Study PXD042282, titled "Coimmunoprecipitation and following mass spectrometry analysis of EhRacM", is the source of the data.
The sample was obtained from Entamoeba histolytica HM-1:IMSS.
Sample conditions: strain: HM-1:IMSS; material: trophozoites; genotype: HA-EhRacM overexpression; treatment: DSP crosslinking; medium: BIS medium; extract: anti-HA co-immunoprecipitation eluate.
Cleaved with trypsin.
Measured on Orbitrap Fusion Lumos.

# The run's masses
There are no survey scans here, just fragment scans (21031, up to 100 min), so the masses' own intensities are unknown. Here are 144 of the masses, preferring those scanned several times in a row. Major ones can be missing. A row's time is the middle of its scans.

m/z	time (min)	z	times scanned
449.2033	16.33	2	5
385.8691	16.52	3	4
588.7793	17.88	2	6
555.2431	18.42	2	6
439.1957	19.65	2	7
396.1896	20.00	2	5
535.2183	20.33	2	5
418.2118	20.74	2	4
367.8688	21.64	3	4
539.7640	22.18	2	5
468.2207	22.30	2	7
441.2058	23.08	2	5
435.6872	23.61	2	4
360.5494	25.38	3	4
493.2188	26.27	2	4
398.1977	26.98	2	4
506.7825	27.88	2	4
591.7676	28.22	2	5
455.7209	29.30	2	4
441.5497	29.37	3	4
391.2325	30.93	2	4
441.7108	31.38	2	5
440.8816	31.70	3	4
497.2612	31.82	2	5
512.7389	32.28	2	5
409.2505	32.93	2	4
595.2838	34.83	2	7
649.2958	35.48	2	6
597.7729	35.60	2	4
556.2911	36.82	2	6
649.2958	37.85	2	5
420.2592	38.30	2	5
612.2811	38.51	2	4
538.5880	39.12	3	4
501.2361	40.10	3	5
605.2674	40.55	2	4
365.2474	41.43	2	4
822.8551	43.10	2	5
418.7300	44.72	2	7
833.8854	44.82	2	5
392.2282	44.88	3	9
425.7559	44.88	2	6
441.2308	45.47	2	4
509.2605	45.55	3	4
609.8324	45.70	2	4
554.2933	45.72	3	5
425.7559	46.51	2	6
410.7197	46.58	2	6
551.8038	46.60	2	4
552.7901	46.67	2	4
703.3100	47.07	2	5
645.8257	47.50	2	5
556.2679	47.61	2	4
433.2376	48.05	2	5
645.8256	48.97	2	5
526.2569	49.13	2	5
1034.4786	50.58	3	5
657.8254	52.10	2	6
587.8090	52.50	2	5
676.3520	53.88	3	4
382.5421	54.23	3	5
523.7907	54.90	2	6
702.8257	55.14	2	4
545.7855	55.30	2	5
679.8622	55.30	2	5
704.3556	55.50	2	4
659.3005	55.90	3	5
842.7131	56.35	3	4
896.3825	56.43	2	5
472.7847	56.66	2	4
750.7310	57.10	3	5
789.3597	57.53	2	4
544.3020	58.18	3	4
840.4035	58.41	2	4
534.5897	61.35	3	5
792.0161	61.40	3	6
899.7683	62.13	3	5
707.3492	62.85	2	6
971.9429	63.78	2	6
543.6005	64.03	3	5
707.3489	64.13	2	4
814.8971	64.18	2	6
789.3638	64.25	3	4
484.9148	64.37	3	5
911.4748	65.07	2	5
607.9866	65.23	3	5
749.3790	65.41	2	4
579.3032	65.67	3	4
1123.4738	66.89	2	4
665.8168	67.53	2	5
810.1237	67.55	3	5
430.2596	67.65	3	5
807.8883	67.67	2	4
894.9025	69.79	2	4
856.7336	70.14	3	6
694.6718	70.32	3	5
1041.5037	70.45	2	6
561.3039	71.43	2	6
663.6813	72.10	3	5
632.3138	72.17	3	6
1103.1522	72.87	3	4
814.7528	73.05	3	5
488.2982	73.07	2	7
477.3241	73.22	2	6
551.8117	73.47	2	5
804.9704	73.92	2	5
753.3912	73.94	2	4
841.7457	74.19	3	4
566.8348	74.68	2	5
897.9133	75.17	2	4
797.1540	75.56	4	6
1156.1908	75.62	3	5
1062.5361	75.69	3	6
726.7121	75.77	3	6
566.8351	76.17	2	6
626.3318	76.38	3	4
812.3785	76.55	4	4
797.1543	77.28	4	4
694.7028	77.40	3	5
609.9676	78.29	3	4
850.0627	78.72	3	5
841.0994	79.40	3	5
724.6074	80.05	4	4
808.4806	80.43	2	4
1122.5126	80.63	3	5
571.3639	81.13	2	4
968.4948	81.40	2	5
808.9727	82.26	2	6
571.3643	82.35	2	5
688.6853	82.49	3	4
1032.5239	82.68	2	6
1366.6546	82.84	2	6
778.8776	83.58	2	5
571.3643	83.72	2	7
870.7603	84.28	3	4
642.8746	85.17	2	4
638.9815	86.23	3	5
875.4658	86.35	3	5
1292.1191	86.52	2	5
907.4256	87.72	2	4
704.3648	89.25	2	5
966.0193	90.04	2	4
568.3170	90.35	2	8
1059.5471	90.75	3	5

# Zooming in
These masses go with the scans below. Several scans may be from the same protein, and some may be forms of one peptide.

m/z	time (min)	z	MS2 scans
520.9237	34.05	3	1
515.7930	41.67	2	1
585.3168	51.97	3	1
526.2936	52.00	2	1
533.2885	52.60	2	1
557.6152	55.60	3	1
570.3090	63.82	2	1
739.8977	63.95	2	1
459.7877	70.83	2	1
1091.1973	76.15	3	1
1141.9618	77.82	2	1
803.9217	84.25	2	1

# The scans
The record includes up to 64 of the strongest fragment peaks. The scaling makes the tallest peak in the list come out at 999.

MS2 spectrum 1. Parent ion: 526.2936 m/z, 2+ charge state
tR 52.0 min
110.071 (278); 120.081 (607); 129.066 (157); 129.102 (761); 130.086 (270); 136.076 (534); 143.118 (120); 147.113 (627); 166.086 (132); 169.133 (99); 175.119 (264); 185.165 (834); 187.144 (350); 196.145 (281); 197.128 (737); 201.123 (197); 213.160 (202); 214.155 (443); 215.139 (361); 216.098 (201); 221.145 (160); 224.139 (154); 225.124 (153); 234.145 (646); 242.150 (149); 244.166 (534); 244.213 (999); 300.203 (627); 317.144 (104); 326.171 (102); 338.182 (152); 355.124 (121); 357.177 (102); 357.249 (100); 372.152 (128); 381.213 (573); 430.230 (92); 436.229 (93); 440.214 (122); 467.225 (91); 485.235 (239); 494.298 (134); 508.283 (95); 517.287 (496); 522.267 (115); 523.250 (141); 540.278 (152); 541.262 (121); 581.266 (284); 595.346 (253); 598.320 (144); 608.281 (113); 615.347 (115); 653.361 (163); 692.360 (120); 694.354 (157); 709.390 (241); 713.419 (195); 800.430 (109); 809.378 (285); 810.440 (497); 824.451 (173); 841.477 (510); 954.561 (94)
Peak labels:
m/z 147.113: y1 +K
m/z 234.145: y2 +S
m/z 381.213: y3 +F
m/z 494.298: y4 +I
m/z 595.346: y5 +T
m/z 709.390: y6 +N
m/z 810.440: y7 +T
m/z 242.150: b2 +QL
m/z 129.102: y1-H2O
m/z 130.086: y1-NH3
m/z 692.360: y6-NH3
m/z 224.139: b2-H2O
m/z 225.124: b2-NH3
m/z 326.171: b3-NH3
m/z 440.214: b4-NH3
m/z 540.278: b5-H2O
m/z 541.262: b5-NH3
m/z 653.361: b6-H2O
m/z 800.430: b7-H2O
m/z 214.155: a2
m/z 517.287: precursor-H2O(2+)
m/z 317.144: internal TNT
m/z 430.230: internal LTNT
m/z 120.081: F immonium
Call: QLTNTIFSK
Posterior probability: 99%

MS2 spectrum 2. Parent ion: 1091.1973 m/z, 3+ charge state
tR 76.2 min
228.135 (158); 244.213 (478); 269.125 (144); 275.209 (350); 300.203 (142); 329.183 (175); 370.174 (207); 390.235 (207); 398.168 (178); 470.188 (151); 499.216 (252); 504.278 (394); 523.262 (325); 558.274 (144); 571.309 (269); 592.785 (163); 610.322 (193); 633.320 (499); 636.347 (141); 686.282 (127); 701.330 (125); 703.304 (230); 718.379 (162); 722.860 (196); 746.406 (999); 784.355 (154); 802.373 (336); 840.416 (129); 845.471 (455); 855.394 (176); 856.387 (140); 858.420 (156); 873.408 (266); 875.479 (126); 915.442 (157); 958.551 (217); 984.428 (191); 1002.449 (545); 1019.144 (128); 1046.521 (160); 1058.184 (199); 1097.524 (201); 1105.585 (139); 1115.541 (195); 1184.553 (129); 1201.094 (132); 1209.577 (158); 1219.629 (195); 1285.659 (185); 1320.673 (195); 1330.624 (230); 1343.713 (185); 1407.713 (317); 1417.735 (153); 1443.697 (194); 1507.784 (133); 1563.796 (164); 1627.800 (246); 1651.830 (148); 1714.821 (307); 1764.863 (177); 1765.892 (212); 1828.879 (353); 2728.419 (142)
Peak labels:
m/z 275.209: y2 +KK
m/z 390.235: y3 +D
m/z 504.278: y4 +N
m/z 633.320: y5 +E
m/z 746.406: y6 +L
m/z 845.471: y7 +V
m/z 958.551: y8 +L
m/z 1105.585: y9 +M(ox)
m/z 1219.629: y10 +N
m/z 610.322: y10(2+)
m/z 1320.673: y11 +T
m/z 1407.713: y12 +S
m/z 1627.800: y14 +GY
m/z 1714.821: y15 +S
m/z 1828.879: y16 +N
m/z 370.174: b4
m/z 499.216: b5 +E
m/z 703.304: b7 +GF
m/z 802.373: b8 +V
m/z 873.408: b9 +A
m/z 1002.449: b10 +E
m/z 1115.541: b11 +L
m/z 1330.624: b13 +SQ
m/z 1443.697: b14 +L
m/z 1343.713: y12-CH4SO
m/z 1563.796: y14-CH4SO
m/z 686.282: b7-NH3
m/z 784.355: b8-H2O
m/z 855.394: b9-H2O
m/z 856.387: b9-NH3
m/z 984.428: b10-H2O
m/z 1097.524: b11-H2O
m/z 1184.553: b12-H2O
m/z 228.135: a3
m/z 269.125: internal PGN
m/z 329.183: internal LSQ
m/z 398.168: internal PGNE
Call: TPGNEGFVAELSQLNSGYSTNM(ox)LVLENDKK
Posterior probability: 95%

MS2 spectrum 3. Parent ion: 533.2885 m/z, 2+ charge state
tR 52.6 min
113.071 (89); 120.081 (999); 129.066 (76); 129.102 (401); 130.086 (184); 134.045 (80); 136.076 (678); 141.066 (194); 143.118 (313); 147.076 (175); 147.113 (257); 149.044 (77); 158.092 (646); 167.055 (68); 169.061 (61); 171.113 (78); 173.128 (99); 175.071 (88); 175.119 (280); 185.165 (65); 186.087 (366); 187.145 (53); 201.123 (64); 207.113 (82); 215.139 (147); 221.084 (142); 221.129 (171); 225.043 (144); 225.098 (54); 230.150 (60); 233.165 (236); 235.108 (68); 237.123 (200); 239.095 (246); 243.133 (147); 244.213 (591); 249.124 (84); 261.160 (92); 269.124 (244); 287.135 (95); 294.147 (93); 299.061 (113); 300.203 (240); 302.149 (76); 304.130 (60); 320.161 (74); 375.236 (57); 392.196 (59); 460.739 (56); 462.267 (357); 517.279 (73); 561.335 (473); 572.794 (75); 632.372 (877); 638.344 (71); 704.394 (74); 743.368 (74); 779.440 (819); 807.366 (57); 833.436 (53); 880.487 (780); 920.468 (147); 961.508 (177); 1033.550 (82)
Peak labels:
m/z 175.119: y1 +R
m/z 375.236: y3 +SL
m/z 462.267: y4 +S
m/z 561.335: y5 +V
m/z 632.372: y6 +A
m/z 779.440: y7 +F
m/z 880.487: y8 +T
m/z 186.087: b2 +NA
m/z 287.135: b3 +T
m/z 169.061: b2-NH3
m/z 269.124: b3-H2O
m/z 158.092: a2
m/z 143.118: internal AV-CO
m/z 147.076: internal SS-CO
m/z 171.113: internal AV
m/z 173.128: internal SL-CO
m/z 175.071: internal SS
m/z 201.123: internal SL
m/z 221.129: internal TF-CO
m/z 249.124: internal TF
m/z 302.149: internal ATF-H2O
m/z 320.161: internal ATF
m/z 120.081: F immonium
Call: NATFAVSSLR
Posterior probability: 99%

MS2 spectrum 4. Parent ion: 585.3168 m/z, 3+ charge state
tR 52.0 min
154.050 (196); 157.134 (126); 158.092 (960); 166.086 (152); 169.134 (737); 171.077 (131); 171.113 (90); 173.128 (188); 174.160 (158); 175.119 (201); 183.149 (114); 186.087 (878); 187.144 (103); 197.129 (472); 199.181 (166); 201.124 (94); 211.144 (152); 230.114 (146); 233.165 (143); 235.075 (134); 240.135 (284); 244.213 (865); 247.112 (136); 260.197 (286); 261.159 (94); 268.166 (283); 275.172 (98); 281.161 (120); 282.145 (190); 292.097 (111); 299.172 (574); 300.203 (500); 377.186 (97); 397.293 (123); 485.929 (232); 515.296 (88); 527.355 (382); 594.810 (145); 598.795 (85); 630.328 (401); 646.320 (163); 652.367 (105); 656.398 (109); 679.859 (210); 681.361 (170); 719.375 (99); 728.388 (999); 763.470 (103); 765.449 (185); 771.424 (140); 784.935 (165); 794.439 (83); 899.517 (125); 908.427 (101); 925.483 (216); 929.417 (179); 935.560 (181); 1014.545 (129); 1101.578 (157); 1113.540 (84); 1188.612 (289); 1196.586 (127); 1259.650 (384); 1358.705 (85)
Peak labels:
m/z 260.197: y2 +LK
m/z 187.144: y3(2+) +L
m/z 527.355: y5 +PG
m/z 656.398: y6 +E
m/z 771.424: y7 +D
m/z 899.517: y8 +K
m/z 1014.545: y9 +D
m/z 1101.578: y10 +S
m/z 1188.612: y11 +S
m/z 594.810: y11(2+)
m/z 1259.650: y12 +A
m/z 630.328: y12(2+)
m/z 1358.705: y13 +V
m/z 679.859: y13(2+)
m/z 728.388: y14(2+) +P
m/z 485.929: y14(3+)
m/z 784.935: y15(2+) +L
m/z 186.087: b2 +NA
m/z 299.172: b3 +L
m/z 281.161: b3-H2O
m/z 282.145: b3-NH3
m/z 158.092: a2
m/z 169.134: internal PV-CO
m/z 171.113: internal VA
m/z 183.149: internal LP-CO
m/z 197.129: internal PV
m/z 211.144: internal LP
m/z 268.166: internal PVA
Call: NALPVASSDKDEPGLLK
Posterior probability: 99%

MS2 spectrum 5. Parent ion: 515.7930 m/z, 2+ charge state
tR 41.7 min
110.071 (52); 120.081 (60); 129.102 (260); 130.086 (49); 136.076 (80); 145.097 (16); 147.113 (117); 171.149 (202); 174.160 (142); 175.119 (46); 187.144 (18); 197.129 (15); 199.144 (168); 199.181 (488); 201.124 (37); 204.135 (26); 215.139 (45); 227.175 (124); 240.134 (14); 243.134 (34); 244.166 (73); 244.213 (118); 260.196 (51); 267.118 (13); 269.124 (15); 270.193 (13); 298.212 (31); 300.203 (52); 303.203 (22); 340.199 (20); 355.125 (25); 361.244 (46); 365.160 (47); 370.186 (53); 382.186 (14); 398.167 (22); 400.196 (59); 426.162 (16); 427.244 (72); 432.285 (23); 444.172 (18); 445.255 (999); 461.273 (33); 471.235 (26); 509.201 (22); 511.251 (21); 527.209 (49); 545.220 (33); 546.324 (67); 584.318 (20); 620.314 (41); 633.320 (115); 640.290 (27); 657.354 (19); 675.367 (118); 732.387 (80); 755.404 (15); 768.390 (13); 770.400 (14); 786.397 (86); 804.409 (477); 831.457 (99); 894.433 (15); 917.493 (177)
Peak labels:
m/z 147.113: y1 +K
m/z 260.196: y2 +L
m/z 361.244: y3 +T
m/z 432.285: y4 +A
m/z 546.324: y5 +N
m/z 675.367: y6 +E
m/z 804.409: y7 +E
m/z 917.493: y8 +L
m/z 227.175: b2 +LL
m/z 129.102: y1-H2O
m/z 130.086: y1-NH3
m/z 657.354: y6-H2O
m/z 786.397: y7-H2O
m/z 199.181: a2
m/z 444.172: internal EENA
Call: LLEENATLK
Posterior probability: 99%

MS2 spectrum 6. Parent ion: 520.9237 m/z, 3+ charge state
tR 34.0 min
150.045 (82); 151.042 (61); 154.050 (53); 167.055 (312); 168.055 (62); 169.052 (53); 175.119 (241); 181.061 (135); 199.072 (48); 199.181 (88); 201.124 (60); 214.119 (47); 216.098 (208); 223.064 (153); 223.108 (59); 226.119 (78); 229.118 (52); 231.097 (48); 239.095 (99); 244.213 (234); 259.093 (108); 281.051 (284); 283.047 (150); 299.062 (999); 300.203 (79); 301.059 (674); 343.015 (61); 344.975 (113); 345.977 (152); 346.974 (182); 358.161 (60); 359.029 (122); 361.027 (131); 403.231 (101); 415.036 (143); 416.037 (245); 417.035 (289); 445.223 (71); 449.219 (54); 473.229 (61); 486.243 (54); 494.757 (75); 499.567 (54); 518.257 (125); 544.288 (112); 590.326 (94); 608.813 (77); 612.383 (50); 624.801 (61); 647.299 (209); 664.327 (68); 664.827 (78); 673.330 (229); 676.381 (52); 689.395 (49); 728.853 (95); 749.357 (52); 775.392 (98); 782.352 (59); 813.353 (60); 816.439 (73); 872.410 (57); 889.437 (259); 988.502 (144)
Peak labels:
m/z 175.119: y1 +R
m/z 403.231: y3 +LD
m/z 518.257: y4 +D
m/z 647.299: y5 +E
m/z 775.392: y6 +K
m/z 889.437: y7 +N
m/z 445.223: y7(2+)
m/z 988.502: y8 +V
m/z 494.757: y8(2+)
m/z 544.288: y9(2+) +V
m/z 608.813: y10(2+) +E
m/z 673.330: y11(2+) +E
m/z 216.098: b2 +SQ
m/z 872.410: y7-NH3
m/z 486.243: y8-NH3(2+)
m/z 664.327: y11-H2O(2+)
m/z 664.827: y11-NH3(2+)
m/z 728.853: y12-NH3(2+)
m/z 199.072: b2-NH3
m/z 449.219: b8-NH3(2+)
m/z 358.161: internal EEV
Call: SQEEVVNKEDLDR
Posterior probability: 99%

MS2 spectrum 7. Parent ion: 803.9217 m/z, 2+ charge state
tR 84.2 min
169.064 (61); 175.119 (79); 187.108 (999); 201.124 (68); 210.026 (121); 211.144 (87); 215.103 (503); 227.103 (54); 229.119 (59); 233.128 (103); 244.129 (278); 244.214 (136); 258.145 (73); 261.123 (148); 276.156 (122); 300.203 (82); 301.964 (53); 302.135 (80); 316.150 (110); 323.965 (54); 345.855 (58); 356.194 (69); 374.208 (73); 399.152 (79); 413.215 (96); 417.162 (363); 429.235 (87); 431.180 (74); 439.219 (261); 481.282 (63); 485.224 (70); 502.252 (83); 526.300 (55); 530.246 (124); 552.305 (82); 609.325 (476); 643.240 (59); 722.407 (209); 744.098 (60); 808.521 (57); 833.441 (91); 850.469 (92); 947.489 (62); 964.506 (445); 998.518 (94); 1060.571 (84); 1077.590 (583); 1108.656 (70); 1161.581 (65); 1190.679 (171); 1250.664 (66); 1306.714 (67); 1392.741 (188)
Peak labels:
m/z 276.156: y2 +EK
m/z 439.219: y3 +Y
m/z 552.305: y4 +I
m/z 609.325: y5 +G
m/z 722.407: y6 +I
m/z 850.469: y7 +Q
m/z 964.506: y8 +N
m/z 1077.590: y9 +L
m/z 1190.679: y10 +I
m/z 1392.741: y12 +SD
m/z 215.103: b2 +DV
m/z 302.135: b3 +S
m/z 417.162: b4 +D
m/z 530.246: b5 +I
m/z 998.518: b9
m/z 258.145: y2-H2O
m/z 833.441: y7-NH3
m/z 947.489: y8-NH3
m/z 1060.571: y9-NH3
m/z 399.152: b4-H2O
m/z 187.108: a2
m/z 502.252: a5
m/z 201.124: internal DI-CO
m/z 229.119: internal DI
m/z 316.150: internal SDI
m/z 356.194: internal LNQ
m/z 413.215: internal NQIG
m/z 429.235: internal SDIL
Call: DVSDILNQIGIYEK
Posterior probability: 99%

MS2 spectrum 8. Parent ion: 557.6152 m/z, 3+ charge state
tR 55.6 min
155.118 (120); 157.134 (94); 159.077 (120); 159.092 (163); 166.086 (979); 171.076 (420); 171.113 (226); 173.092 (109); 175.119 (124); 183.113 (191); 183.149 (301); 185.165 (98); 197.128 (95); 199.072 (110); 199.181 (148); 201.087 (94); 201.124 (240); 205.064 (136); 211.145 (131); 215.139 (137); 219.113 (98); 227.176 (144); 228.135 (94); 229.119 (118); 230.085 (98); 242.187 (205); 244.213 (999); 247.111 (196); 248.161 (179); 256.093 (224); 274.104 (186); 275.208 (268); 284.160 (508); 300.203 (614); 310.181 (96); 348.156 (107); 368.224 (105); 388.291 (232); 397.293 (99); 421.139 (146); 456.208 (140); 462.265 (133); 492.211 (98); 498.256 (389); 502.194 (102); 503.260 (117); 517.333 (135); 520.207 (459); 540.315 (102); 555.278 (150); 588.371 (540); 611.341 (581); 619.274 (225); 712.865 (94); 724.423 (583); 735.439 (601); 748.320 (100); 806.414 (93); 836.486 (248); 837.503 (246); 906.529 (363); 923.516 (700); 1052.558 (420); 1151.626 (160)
Peak labels:
m/z 275.208: y2 +KK
m/z 388.291: y3 +L
m/z 517.333: y4 +E
m/z 588.371: y5 +A
m/z 735.439: y6 +F
m/z 368.224: y6(2+)
m/z 836.486: y7 +T
m/z 923.516: y8 +S
m/z 462.265: y8(2+)
m/z 1052.558: y9 +E
m/z 1151.626: y10 +V
m/z 712.865: y13(2+) +GSE
m/z 247.111: b2 +VM(ox)
m/z 520.207: b5 +GSE
m/z 619.274: b6 +V
m/z 748.320: b7 +E
m/z 183.113: b2-CH4SO
m/z 456.208: b5-CH4SO
m/z 502.194: b5-H2O
m/z 555.278: b6-CH4SO
m/z 219.113: a2
m/z 492.211: a5
m/z 256.093: internal GSE-H2O
m/z 274.104: internal GSE
m/z 348.156: internal FAE
m/z 421.139: internal M(ox)GSE
Call: VM(ox)GSEVESTFAELKK
Posterior probability: 99%

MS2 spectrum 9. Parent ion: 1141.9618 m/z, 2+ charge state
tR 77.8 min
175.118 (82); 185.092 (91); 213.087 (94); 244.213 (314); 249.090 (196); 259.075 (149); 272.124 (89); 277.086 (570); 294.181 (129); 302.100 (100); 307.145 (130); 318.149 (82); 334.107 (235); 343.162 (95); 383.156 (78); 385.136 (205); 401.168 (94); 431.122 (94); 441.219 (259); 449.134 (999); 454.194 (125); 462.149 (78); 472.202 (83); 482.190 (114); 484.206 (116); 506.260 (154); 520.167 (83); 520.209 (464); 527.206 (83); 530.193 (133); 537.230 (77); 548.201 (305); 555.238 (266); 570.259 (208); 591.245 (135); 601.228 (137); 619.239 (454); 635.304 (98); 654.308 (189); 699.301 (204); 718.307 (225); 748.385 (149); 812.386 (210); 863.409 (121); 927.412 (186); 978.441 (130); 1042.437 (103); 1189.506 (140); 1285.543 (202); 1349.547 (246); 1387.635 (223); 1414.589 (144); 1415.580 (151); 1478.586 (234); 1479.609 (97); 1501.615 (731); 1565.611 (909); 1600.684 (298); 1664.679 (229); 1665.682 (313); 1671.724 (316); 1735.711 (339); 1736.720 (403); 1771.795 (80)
Peak labels:
m/z 294.181: y2 +FK
m/z 441.219: y3 +M(ox)
m/z 570.259: y4 +E
m/z 699.301: y5 +E
m/z 812.386: y6 +L
m/z 927.412: y7 +D
m/z 1042.437: y8 +D
m/z 1189.506: y9 +F
m/z 1349.547: y10 +C(cam)
m/z 1478.586: y11 +E
m/z 1565.611: y12 +S
m/z 1664.679: y13 +V
m/z 1735.711: y14 +A
m/z 277.086: b2 +M(ox)E
m/z 334.107: b3 +G
m/z 449.134: b4 +D
m/z 548.201: b5 +V
m/z 619.239: b6 +A
m/z 718.307: b7 +V
m/z 506.260: y4-CH4SO
m/z 635.304: y5-CH4SO
m/z 748.385: y6-CH4SO
m/z 863.409: y7-CH4SO
m/z 978.441: y8-CH4SO
m/z 1285.543: y10-CH4SO
m/z 1414.589: y11-CH4SO
m/z 1501.615: y12-CH4SO
m/z 1600.684: y13-CH4SO
m/z 1671.724: y14-CH4SO
m/z 213.087: b2-CH4SO
m/z 259.075: b2-H2O
m/z 385.136: b4-CH4SO
m/z 431.122: b4-H2O
m/z 484.206: b5-CH4SO
m/z 530.193: b5-H2O
m/z 555.238: b6-CH4SO
m/z 601.228: b6-H2O
m/z 654.308: b7-CH4SO
m/z 249.090: a2
m/z 520.209: a5
m/z 591.245: a6
m/z 272.124: internal GDV
m/z 302.100: internal EGD
m/z 343.162: internal GDVA
m/z 401.168: internal EGDV
m/z 1665.682: y13 13C
m/z 1736.720: y14 13C
Call: M(ox)EGDVAVSEC(cam)FDDLEEM(ox)FK
Posterior probability: 99%

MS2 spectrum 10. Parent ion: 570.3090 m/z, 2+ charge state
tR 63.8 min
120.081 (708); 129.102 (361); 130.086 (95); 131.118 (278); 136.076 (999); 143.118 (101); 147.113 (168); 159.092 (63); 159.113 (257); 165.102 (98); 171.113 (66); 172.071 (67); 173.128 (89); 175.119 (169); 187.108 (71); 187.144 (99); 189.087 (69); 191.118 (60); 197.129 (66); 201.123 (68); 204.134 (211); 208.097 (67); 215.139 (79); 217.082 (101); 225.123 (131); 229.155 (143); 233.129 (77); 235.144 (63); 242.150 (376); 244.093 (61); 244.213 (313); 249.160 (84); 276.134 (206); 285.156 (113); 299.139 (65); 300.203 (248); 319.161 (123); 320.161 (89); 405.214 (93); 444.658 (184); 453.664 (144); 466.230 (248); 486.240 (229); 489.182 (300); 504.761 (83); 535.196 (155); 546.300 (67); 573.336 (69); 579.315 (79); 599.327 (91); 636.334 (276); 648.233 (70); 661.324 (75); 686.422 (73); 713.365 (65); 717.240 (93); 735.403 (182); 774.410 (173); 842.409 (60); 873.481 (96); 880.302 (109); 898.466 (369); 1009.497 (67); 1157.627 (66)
Peak labels:
m/z 147.113: y1 +K
m/z 204.134: y2 +G
m/z 319.161: y3 +D
m/z 466.230: y4 +F
m/z 579.315: y5 +I
m/z 636.334: y6 +G
m/z 735.403: y7 +V
m/z 898.466: y8 +Y
m/z 242.150: b2 +IQ
m/z 405.214: b3 +Y
m/z 129.102: y1-H2O
m/z 130.086: y1-NH3
m/z 187.108: y2-NH3
m/z 1009.497: y9-NH3
m/z 504.761: y9-H2O(2+)
m/z 225.123: b2-NH3
m/z 143.118: internal GI-CO
m/z 171.113: internal GI
m/z 320.161: internal YVG
m/z 120.081: F immonium
m/z 136.076: Y immonium
Call: IQYVGIFDGK
Posterior probability: 99%

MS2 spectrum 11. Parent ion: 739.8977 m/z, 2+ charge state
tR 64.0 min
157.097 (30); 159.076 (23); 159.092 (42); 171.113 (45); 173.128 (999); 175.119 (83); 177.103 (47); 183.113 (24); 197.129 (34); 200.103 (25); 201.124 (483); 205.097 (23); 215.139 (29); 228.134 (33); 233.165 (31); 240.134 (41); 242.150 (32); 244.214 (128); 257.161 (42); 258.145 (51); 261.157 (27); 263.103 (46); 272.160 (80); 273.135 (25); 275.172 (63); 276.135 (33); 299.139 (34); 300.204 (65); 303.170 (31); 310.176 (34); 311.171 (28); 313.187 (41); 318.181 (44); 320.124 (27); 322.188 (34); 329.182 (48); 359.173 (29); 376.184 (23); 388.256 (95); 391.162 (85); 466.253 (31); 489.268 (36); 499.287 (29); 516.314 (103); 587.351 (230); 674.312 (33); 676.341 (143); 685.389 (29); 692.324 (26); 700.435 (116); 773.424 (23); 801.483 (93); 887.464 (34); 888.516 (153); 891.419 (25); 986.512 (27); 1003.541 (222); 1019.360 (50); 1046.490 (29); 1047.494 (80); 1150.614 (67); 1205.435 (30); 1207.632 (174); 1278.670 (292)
Peak labels:
m/z 275.172: y2 +QK
m/z 388.256: y3 +L
m/z 516.314: y4 +Q
m/z 587.351: y5 +A
m/z 700.435: y6 +I
m/z 801.483: y7 +T
m/z 888.516: y8 +S
m/z 1003.541: y9 +D
m/z 1150.614: y10 +F
m/z 1207.632: y11 +G
m/z 1278.670: y12 +A
m/z 201.124: b2 +TV
m/z 272.160: b3 +A
m/z 329.182: b4 +G
m/z 257.161: y2-H2O
m/z 258.145: y2-NH3
m/z 499.287: y4-NH3
m/z 986.512: y9-NH3
m/z 183.113: b2-H2O
m/z 311.171: b4-H2O
m/z 173.128: a2
m/z 171.113: internal VA
m/z 177.103: internal GF-CO
m/z 197.129: internal TI-H2O
m/z 200.103: internal AQ
m/z 205.097: internal GF
m/z 215.139: internal TI
m/z 228.134: internal VAG
m/z 242.150: internal QL
m/z 263.103: internal FD
m/z 276.135: internal AGF
m/z 313.187: internal IAQ
m/z 320.124: internal GFD
m/z 391.162: internal AGFD
Call: TVAGFDSTIAQLQK
Posterior probability: 99%

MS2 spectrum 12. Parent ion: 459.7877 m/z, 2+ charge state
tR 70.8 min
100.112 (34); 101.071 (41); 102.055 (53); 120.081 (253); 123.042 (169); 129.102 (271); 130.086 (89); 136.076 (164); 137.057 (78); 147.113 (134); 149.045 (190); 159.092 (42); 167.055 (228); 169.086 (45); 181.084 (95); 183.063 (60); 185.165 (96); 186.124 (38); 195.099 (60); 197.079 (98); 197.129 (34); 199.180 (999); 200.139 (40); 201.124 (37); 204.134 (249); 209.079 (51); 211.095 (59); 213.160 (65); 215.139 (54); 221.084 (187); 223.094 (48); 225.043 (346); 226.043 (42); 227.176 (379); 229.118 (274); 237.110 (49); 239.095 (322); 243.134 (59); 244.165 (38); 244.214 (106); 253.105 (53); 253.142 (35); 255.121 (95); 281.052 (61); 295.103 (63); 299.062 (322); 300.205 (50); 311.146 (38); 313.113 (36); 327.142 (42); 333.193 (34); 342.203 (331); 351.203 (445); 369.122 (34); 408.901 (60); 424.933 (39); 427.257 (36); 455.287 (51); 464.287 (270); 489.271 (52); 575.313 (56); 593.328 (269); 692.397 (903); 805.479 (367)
Peak labels:
m/z 147.113: y1 +K
m/z 204.134: y2 +G
m/z 351.203: y3 +F
m/z 464.287: y4 +L
m/z 593.328: y5 +E
m/z 692.397: y6 +V
m/z 805.479: y7 +L
m/z 227.176: b2 +IL
m/z 455.287: b4 +VE
m/z 129.102: y1-H2O
m/z 130.086: y1-NH3
m/z 186.124: y2-H2O
m/z 333.193: y3-H2O
m/z 575.313: y5-H2O
m/z 199.180: a2
m/z 185.165: internal LV-CO
m/z 201.124: internal VE-CO
m/z 213.160: internal LV
m/z 215.139: internal EL-CO
m/z 229.118: internal VE
m/z 243.134: internal EL
m/z 342.203: internal LVE
m/z 489.271: internal VELF
m/z 102.055: E immonium
m/z 120.081: F immonium
Call: ILVELFGK
Posterior probability: 99%

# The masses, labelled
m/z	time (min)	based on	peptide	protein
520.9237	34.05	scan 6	SQEEVVNKEDLDR	Diaphanous protein, homolog 1, putative (C4M1G6)
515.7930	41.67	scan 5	LLEENATLK	Diaphanous protein, homolog 1, putative (C4M1G6)
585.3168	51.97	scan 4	NALPVASSDKDEPGLLK	Diaphanous protein, homolog 1, putative (C4M1G6)
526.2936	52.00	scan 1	QLTNTIFSK	Diaphanous protein, homolog 1, putative (C4M1G6)
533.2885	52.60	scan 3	NATFAVSSLR	Diaphanous protein, homolog 1, putative (C4M1G6)
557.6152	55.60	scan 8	VM(ox)GSEVESTFAELKK	Diaphanous protein, homolog 1, putative (C4M1G6)
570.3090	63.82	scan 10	IQYVGIFDGK	Diaphanous protein, homolog 1, putative (C4M1G6)
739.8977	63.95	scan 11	TVAGFDSTIAQLQK	Diaphanous protein, homolog 1, putative (C4M1G6)
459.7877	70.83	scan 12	ILVELFGK	Diaphanous protein, homolog 1, putative (C4M1G6)
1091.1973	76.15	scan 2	TPGNEGFVAELSQLNSGYSTNM(ox)LVLENDKK	Diaphanous protein, homolog 1, putative (C4M1G6)
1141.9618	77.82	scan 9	M(ox)EGDVAVSEC(cam)FDDLEEM(ox)FK	Diaphanous protein, homolog 1, putative (C4M1G6)
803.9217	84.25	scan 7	DVSDILNQIGIYEK	Diaphanous protein, homolog 1, putative (C4M1G6)

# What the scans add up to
- Scans 1, 2, 3, 4, 5, 6, 7, 8, 9, 10, 11 and 12: 12 peptides of Diaphanous protein, homolog 1, putative (EHI_192460, C4M1G6). These scans cover residues 118-127, 257-264, 321-334, 451-459, 577-589, 738-765, 782-791, 834-850 and 997-1055 of its 1212 residues.